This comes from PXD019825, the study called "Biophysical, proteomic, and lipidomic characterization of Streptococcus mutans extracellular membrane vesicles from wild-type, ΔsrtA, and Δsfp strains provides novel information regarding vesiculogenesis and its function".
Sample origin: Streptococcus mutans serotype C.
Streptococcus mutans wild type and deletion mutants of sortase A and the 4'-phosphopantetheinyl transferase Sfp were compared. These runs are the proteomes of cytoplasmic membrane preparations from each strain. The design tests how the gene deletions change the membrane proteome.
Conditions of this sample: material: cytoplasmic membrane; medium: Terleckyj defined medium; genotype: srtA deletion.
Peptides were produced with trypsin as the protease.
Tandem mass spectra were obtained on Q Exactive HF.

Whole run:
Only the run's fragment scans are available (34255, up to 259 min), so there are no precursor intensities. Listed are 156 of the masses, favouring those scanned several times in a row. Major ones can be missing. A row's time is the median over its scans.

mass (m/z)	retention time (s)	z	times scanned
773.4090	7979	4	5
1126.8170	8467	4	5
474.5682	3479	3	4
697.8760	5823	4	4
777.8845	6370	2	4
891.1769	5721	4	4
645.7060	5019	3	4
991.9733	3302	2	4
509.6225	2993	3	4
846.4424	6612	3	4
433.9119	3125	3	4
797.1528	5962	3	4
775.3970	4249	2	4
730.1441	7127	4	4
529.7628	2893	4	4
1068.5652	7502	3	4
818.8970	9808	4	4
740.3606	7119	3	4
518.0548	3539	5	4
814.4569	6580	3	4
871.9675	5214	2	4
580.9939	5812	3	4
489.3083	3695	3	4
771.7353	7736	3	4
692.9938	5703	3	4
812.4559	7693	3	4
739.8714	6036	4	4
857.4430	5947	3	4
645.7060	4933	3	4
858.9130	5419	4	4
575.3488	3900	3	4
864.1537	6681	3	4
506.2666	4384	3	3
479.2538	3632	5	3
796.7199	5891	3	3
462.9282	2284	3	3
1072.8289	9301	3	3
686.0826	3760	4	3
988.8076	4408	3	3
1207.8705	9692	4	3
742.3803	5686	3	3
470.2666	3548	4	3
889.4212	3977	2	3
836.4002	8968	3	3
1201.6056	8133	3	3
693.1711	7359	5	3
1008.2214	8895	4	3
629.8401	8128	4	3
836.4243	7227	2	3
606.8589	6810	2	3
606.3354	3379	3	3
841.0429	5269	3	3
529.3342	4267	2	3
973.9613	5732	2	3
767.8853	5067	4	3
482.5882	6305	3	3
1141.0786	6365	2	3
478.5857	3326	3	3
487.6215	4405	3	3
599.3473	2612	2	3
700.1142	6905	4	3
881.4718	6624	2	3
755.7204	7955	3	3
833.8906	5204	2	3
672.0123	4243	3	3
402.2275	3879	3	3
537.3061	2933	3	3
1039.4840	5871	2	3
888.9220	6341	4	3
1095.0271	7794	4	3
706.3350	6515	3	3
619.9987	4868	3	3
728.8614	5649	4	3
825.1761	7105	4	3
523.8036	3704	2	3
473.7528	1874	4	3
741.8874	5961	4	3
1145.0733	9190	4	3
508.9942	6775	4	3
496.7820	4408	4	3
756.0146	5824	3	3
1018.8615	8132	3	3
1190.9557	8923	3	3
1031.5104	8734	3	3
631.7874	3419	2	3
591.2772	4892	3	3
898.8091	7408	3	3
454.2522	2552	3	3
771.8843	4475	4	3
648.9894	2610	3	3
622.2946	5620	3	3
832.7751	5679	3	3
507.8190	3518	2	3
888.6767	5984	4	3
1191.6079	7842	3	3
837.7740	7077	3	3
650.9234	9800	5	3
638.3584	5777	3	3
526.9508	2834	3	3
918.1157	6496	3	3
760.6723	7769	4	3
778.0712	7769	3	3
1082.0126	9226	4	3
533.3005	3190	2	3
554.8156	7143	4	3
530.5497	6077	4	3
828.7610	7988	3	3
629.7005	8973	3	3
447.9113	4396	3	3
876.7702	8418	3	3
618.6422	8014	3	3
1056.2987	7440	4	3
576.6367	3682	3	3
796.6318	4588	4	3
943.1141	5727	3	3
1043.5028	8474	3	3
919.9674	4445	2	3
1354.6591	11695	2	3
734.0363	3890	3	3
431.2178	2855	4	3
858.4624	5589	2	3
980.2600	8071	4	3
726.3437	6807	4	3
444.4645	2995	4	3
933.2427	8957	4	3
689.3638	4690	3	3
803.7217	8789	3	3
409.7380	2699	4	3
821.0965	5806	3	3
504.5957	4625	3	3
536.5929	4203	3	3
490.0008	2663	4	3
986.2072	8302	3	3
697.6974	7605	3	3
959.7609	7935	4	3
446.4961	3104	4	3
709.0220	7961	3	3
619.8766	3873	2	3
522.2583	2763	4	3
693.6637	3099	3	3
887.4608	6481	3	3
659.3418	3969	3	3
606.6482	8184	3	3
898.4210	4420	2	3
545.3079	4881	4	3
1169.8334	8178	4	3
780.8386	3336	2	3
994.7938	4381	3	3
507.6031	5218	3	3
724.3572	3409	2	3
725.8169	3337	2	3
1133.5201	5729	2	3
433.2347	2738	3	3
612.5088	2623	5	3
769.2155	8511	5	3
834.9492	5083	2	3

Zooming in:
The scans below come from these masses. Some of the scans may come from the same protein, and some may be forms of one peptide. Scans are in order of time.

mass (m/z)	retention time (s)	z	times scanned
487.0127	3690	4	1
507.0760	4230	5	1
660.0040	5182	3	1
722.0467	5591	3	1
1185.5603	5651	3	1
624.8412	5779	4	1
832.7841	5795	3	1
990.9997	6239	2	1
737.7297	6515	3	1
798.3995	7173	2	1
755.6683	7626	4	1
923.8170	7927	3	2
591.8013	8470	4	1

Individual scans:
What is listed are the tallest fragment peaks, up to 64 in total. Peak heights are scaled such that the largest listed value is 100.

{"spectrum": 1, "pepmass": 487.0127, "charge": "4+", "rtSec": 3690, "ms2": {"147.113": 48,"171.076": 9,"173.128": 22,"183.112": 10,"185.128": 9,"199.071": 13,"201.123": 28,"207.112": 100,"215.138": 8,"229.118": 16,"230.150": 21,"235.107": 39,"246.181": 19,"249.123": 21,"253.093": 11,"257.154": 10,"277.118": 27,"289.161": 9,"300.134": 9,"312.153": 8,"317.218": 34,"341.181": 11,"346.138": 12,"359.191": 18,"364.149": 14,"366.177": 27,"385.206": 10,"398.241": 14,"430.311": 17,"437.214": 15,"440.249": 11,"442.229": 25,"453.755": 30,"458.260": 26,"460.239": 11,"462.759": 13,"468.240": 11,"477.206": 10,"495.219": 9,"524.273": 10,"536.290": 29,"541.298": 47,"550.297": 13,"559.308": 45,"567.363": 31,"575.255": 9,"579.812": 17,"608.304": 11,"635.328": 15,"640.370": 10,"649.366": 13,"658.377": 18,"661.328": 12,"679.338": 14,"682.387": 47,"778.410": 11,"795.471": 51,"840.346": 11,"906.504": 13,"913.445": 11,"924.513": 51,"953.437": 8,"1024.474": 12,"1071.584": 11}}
Annotated peaks: y1+ +K 147.113, y2+ +V 246.181, y3+ +A 317.218, y5+ +HI 567.363, y6+ +D 682.387, y7+ +L 795.471, y7++ 398.241, y8+ +E 924.513, y8++ 462.759, y9+ +F 1071.584, y9++ 536.290, y10++ +S 579.812, b2+ +TK 230.150, b3+ +E 359.191, b4+ +V 458.260, b5+ +T 559.308, b6+ +V 658.377, y8-H2O+ 906.504, y8-H2O++ 453.755, y11-H2O++ 635.328, b3-H2O+ 341.181, b4-H2O+ 440.249, b5-H2O+ 541.298, b6-H2O+ 640.370, b7-H2O++ 385.206, int. VT-CO 173.128, int. VT-H2O 183.112, int. IA 185.128, int. VT 201.123, int. SF-CO 207.112, int. EV 229.118, int. SF 235.107, int. FE-CO 249.123, int. DH 253.093, int. FE 277.118, int. ESF-H2O 346.138, int. ESF 364.149, int. LDH 366.177, int. DHIA 437.214, int. ELDH 495.219
Candidate: TKEVTVESFELDHIAVK
Conf.: near certain, 99%
Protein: S-ribosylhomocysteine lyase (luxS, Q8DVK8)

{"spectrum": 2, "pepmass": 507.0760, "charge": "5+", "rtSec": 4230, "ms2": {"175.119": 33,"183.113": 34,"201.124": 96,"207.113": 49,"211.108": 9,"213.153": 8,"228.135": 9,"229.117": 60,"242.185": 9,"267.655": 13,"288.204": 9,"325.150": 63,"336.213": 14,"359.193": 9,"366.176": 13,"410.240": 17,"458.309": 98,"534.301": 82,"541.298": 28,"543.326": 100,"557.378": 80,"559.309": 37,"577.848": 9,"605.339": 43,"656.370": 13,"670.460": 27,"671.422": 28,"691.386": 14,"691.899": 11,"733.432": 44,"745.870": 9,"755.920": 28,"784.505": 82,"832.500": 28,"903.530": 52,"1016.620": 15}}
Against scan 1, the neutral mass is about 586.32 Da heavier. The peaks in common include that scan's b3+ and b5+. Moved by the same mass, divided by the ion's charge: that scan's y1+ to 733.432 (y6+ here), y2+ to 832.500 (y7+ here), y3+ to 903.530 (y8+ here), y8++ to 755.920 (y13++ here).
Annotated peaks: y1+ +R 175.119, y4+ +PYV 534.301, y4++ 267.655, y5+ +A 605.339, y6+ +K 733.432, y7+ +V 832.500, y8+ +A 903.530, y9+ +I 1016.620, y13++ 755.920, b3+ +TKE 359.193, b5+ +VT 559.309, b5-H2O+ 541.298, int. LDH 366.176
Candidate: TKEVTVESFELDHIAVKAPYVR
Conf.: very likely, 90%
Protein: S-ribosylhomocysteine lyase (luxS, Q8DVK8)

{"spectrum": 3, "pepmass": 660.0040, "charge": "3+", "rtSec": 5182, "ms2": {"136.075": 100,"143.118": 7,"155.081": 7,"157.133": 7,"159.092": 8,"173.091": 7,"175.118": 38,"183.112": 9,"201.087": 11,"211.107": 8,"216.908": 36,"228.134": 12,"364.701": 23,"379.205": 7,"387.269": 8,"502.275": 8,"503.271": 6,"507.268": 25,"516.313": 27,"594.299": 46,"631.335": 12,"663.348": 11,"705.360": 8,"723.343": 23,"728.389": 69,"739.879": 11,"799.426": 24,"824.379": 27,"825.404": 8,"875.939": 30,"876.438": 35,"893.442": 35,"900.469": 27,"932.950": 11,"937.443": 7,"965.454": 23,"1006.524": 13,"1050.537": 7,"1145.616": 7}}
Annotated peaks: none made
Candidate: none found

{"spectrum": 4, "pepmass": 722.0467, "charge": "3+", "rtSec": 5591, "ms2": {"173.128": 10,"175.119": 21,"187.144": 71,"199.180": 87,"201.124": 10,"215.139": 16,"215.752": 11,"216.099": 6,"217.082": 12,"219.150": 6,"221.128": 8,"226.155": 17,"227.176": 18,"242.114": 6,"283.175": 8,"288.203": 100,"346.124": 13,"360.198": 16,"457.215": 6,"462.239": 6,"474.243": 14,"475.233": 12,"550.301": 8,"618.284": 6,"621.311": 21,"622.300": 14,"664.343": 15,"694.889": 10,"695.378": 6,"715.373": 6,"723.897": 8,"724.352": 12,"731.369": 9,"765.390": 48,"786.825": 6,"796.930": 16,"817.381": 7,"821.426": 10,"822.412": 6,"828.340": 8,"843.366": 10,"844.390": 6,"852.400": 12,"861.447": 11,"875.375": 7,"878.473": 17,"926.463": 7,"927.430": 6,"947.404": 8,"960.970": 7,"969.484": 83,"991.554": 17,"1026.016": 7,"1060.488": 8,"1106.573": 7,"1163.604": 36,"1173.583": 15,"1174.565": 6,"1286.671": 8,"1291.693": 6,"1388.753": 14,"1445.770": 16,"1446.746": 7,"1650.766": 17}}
Annotated peaks: y1+ +R 175.119, y2+ +I 288.203, y4+ +FD 550.301, y5+ +N 664.343, y6+ +T 765.390, y7+ +I 878.473, y8+ +L 991.554, y9+ +D 1106.573, y10+ +G 1163.604, y11+ +K 1291.693, y12+ +P 1388.753, y12++ 694.889, y13+ +G 1445.770, y14++ +F 796.930, y15++ +E 861.447, y17++ +SE 969.484, y18++ +I 1026.016, b2+ +LI 227.176, b11+ 1173.583, b12+ +L 1286.671, y17-NH3++ 960.970, a2+ 199.180, int. IS-CO 173.128, int. IT-CO 187.144, int. IS 201.124, int. IT 215.139, int. TN 216.099, int. SE 217.082, int. PK 226.155, int. GPK 283.175, int. SEE 346.124
Candidate: LISEEFGPKGDLITNFDIR
Conf.: near certain, 99%
Protein: S-ribosylhomocysteine lyase (luxS, Q8DVK8)

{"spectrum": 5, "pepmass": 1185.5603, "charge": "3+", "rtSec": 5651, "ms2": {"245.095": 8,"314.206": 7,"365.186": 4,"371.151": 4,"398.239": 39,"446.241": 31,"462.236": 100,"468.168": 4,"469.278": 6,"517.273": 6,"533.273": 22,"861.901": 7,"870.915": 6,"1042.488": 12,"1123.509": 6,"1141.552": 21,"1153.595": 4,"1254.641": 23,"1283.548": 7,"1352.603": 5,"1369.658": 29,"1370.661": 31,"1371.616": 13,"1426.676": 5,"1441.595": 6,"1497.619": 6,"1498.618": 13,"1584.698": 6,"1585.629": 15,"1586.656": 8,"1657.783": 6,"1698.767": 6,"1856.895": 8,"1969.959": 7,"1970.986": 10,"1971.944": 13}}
Annotated peaks: none made
Candidate: no reliable match
Some peaks fit a peptide that may have been co-isolated: TIVFNTNHDVLDGTETVISGASC(+57.02)TTNC(+57.02)LAPM(+15.99)AK [z=3] - b3+ 314.206, y3+ 365.186, y4+ 462.236, y5+ 533.273, b9+ 1042.488, b11+ 1254.641, b17+ 1856.895

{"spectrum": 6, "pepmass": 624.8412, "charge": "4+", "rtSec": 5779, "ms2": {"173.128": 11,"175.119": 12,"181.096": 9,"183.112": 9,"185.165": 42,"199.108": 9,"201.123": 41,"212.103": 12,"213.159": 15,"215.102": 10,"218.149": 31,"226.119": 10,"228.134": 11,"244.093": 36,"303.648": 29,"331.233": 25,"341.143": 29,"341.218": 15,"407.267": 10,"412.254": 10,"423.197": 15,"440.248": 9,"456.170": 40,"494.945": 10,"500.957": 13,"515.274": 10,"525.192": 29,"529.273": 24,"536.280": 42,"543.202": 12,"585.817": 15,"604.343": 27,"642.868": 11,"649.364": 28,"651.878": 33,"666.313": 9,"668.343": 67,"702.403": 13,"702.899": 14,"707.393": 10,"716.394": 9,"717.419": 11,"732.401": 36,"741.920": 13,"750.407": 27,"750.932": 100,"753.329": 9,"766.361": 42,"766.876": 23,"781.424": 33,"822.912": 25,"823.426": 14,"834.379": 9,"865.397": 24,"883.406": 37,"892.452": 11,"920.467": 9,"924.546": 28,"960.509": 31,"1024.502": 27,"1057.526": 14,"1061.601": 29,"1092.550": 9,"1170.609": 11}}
Annotated peaks: y2+ +AK 218.149, y3+ +L 331.233, y7++ 412.254, y8+ +T 924.546, y9+ +H 1061.601, y12++ +AGL 651.878, y13++ +T 702.403, y14++ +P 750.932, y14+++ 500.957, b2+ +LV 213.159, b3+ +Q 341.218, b8+ 883.406, y2-NH3+ 201.123, y12-H2O++ 642.868, y14-H2O++ 741.920, b8-H2O+ 865.397, a2+ 185.165, int. PNE 341.143, int. PTAGL 440.248, int. PNED 456.170, int. PNEDS 543.202, y13++ iso1 702.899
Candidate: LVQPNEDSIPTAGLHTIEHLLAK
Conf.: near certain, 99%
Protein: S-ribosylhomocysteine lyase (luxS, Q8DVK8)

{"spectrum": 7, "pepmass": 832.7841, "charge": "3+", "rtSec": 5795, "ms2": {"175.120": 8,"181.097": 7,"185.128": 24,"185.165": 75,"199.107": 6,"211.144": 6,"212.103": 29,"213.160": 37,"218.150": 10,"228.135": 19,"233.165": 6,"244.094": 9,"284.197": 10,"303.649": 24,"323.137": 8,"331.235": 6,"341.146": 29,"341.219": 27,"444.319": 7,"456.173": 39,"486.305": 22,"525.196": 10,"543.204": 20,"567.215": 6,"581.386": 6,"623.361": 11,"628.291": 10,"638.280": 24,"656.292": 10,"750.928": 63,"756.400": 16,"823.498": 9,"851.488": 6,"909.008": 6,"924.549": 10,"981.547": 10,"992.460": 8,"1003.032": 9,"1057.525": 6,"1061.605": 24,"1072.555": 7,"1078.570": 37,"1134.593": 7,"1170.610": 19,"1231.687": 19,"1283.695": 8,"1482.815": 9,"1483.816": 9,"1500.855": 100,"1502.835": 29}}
Same neutral mass as scan 6, at another charge and at about the same time. Shared peaks include that scan's b2+, b3+, y2+, y3+, y8+, y9+ and y14++.
Annotated peaks: y2+ +AK 218.150, y3+ +L 331.235, y4+ +L 444.319, y5+ +H 581.386, y7+ +IE 823.498, y8+ +T 924.549, y9+ +H 1061.605, y14+ 1500.855, y14++ 750.928, y20++ 1078.570, b2+ +LV 213.160, b3+ +Q 341.219, y14-NH3+ 1483.816, a2+ 185.165, int. PT-H2O 181.097, int. LA 185.128, int. PT 199.107, int. IP 211.144, int. PN 212.103, int. VQ 228.135, int. NE 244.094, int. PNE-H2O 323.137, int. PNE 341.146, int. PNED 456.173, int. PNEDS 543.204, int. PNEDSI 656.292
Candidate: LVQPNEDSIPTAGLHTIEHLLAK
Conf.: very likely, 90%
Protein: S-ribosylhomocysteine lyase (luxS, Q8DVK8)

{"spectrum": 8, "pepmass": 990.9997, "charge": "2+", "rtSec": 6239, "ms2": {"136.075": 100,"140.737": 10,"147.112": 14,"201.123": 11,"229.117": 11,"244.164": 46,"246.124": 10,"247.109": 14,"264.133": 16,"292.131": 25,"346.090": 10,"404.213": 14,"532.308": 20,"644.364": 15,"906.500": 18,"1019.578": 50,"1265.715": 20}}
Annotated peaks: y1+ +K 147.112, y3+ +QE 404.213, y4+ +K 532.308, y7+ +NFL 906.500, y8+ +L 1019.578, y10+ +FV 1265.715, b2+ +ID 229.117, a2+ 201.123
Candidate: IDDDEQFVLNFLKQEK
Conf.: very likely, 90%
Protein: alanine transaminase (yfbQ, Q8DSG1)

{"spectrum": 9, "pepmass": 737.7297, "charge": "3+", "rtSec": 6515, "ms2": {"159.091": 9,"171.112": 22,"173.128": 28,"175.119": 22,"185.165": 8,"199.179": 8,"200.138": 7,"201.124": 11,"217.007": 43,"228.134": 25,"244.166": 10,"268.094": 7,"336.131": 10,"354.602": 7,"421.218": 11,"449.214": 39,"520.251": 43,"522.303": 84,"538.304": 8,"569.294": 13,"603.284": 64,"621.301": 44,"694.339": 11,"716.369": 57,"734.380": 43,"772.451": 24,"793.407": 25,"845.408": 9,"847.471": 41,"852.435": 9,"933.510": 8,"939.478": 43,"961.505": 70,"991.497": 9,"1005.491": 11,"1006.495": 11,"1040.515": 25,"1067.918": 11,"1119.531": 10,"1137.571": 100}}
Annotated peaks: y7+ 852.435, y8+ +S 939.478, y9+ +T 1040.515, y10+ +P 1137.571, y10++ 569.294, b3+ +(-17.03)-QSH 336.131, b4+ +L 449.214, b5+ +A 520.251, b6+ +T 621.301, b7+ +I 734.380, b8+ +L 847.471, b9+ +N 961.505, b6-H2O+ 603.284, b7-H2O+ 716.369, a4+ 421.218, a9+ 933.510, int. SL-CO 173.128, int. LN-CO 200.138, int. SL 201.124, int. LN 228.134
Candidate: (-17.03)-QSHLATILNIPTSSLNEYVK
Conf.: near certain, 99%
Protein: Transcriptional regulator (A0A0H5BB73)

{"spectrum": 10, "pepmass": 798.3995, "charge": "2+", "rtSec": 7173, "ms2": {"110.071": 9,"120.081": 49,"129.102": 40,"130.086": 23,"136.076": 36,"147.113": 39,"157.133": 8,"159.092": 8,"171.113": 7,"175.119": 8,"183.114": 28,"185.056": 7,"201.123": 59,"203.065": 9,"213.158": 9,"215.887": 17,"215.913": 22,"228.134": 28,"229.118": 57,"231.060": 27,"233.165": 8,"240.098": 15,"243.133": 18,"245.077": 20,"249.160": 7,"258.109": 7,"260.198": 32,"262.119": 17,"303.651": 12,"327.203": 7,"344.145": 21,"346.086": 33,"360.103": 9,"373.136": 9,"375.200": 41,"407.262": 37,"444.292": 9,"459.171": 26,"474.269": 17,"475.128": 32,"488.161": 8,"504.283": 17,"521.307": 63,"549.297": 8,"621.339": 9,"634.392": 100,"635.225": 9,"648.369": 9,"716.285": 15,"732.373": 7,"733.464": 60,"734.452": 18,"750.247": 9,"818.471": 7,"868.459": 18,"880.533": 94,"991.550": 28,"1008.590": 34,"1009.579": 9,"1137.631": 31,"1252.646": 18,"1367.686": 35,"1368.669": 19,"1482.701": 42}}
Relative to scan 8, this peptide measures about 385.20 Da lighter. Recurring here: that scan's b2+ and y1+. Moved by the same mass: that scan's y7+ to 521.307 (y4+ here), y8+ to 634.392 (y5+ here), y10+ to 880.533 (y7+ here).
Annotated peaks: y1+ +K 147.113, y2+ +L 260.198, y3+ +F 407.262, y4+ +N 521.307, y5+ +L 634.392, y6+ +V 733.464, y7+ +F 880.533, y8+ +Q 1008.590, y9+ +E 1137.631, y10+ +D 1252.646, y11+ +D 1367.686, y12+ +D 1482.701, b2+ +ID 229.118, b3+ +D 344.145, b4+ +D 459.171, b6+ +EQ 716.285, y1-H2O+ 129.102, y1-NH3+ 130.086, y4-NH3+ 504.283, y8-NH3+ 991.550, a2+ 201.123, int. DD-CO 203.065, int. VL 213.158, int. LN 228.134, int. DD 231.060, int. EQ-H2O 240.098, int. DE 245.077, int. EQ 258.109, int. NF 262.119, int. VLN 327.203, int. DDD 346.086, int. DDE 360.103, int. DEQ 373.136, int. QFV 375.200, int. FVLN 474.269, int. DDDE 475.128, int. DDEQ 488.161, Imm-F 120.081
Candidate: IDDDEQFVLNFLK
Conf.: near certain, 99%
Protein: alanine transaminase (yfbQ, Q8DSG1)

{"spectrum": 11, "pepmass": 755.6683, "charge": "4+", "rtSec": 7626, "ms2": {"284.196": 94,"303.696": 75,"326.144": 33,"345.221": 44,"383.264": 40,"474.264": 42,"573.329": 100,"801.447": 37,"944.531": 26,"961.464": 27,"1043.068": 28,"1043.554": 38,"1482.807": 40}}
Annotated peaks: y3+ +VAR 345.221, y4+ +E 474.264, y5+ +V 573.329, y7+ +DI 801.447, y9+ +LE 1043.554, y13+ 1482.807, y19++ 1043.068, b3+ +ALV 284.196, b4+ +V 383.264, int. NPN 326.144
Candidate: ALVVINPNNPTGALYPKDVLEDIVEVAR
Conf.: very likely, 90%
Protein: alanine transaminase (yfbQ, Q8DSG1)

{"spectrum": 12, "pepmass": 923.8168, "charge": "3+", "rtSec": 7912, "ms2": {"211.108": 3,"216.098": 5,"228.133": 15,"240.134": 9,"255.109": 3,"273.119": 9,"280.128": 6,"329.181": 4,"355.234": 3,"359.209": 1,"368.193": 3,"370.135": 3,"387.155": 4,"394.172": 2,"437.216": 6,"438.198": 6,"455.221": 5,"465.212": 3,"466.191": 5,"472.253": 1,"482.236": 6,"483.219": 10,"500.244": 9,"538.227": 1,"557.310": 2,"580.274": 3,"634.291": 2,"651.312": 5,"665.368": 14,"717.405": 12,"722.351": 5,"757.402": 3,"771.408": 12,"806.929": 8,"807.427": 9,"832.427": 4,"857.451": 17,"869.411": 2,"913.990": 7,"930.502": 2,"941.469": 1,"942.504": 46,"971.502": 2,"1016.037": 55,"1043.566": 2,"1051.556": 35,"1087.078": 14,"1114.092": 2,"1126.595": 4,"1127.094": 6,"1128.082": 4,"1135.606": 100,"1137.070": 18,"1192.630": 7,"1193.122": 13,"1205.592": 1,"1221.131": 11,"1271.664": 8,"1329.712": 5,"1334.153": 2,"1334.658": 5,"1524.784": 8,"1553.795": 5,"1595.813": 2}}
Annotated peaks: y6+ 717.405, y6++ 359.209, y7+ +D 832.427, y11+ 1329.712, y11++ 665.368, y13++ +PD 771.408, y14++ +A 806.929, y15++ +T 857.451, y16++ +L 913.990, y17++ +G 942.504, y18++ +F 1016.037, y19++ +A 1051.556, y20++ +A 1087.078, y21++ +P 1135.606, y22++ +N 1192.630, y23++ +G 1221.131, y24++ +T 1271.664, b2+ +LN 228.133, b3+ +T 329.181, b5+ +GN 500.244, y8-NH3+ 971.502, y13-NH3+ 1524.784, y14-NH3+ 1595.813, y21-H2O++ 1126.595, y21-NH3++ 1127.094, b2-NH3+ 211.108, b4-H2O+ 368.193, b5-H2O+ 482.236, b5-NH3+ 483.219, b6-NH3+ 580.274, b7-NH3+ 651.312, b8-NH3+ 722.351, b9-NH3+ 869.411, a5+ 472.253, int. NT 216.098, int. PAA 240.134, int. NTG-H2O 255.109, int. NTG 273.119, int. PAAFGL 557.310, y14++ iso1 807.427, y22++ iso1 1193.122
Candidate: LNTGNPAAFGLTAPDEVIRDLIMNAR
Conf.: near certain, 99%
Protein: alanine transaminase (yfbQ, Q8DSG1)

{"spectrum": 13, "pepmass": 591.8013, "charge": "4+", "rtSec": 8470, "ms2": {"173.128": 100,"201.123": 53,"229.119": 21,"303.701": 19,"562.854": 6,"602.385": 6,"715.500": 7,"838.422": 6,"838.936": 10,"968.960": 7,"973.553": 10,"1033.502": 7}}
Annotated peaks: y5+ 602.385, y8+ +EIE 973.553, b2+ +SL 201.123, a2+ 173.128, int. VE 229.119
Candidate: SLVEEMWQEMKEIEKDVLK
Conf.: toss-up, 60%
Protein: MarR family transcriptional regulator (IGS65_008795, A0AAX1K1X5), if the peptide is right

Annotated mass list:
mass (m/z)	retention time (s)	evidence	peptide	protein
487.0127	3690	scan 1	TKEVTVESFELDHIAVK	luxS
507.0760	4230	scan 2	TKEVTVESFELDHIAVKAPYVR	luxS
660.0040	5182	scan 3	unlabelled	-
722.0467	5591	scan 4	LISEEFGPKGDLITNFDIR	luxS
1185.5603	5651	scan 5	unlabelled	-
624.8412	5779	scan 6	LVQPNEDSIPTAGLHTIEHLLAK	luxS
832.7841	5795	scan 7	LVQPNEDSIPTAGLHTIEHLLAK	luxS
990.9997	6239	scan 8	IDDDEQFVLNFLKQEK	yfbQ
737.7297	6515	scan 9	(-17.03)-QSHLATILNIPTSSLNEYVK	Transcriptional regulator (A0A0H5BB73)
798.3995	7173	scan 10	IDDDEQFVLNFLK	yfbQ
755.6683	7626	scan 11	ALVVINPNNPTGALYPKDVLEDIVEVAR	yfbQ
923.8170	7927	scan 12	LNTGNPAAFGLTAPDEVIRDLIMNAR	yfbQ
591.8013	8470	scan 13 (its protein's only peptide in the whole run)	SLVEEMWQEMKEIEKDVLK (uncertain)	MarR family transcriptional regulator (A0AAX1K1X5), if the peptide is right (rests on one peptide)

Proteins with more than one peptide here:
- Scans 1, 2, 4, 6 and 7: 4 peptides of S-ribosylhomocysteine lyase (luxS, Q8DVK8). These scans cover residues 2-65 of its 160 residues.
- Scans 8, 10, 11 and 12: 4 peptides of alanine transaminase (yfbQ, Q8DSG1). These scans cover residues 39-64, 172-199 and 346-361 of its 405 residues.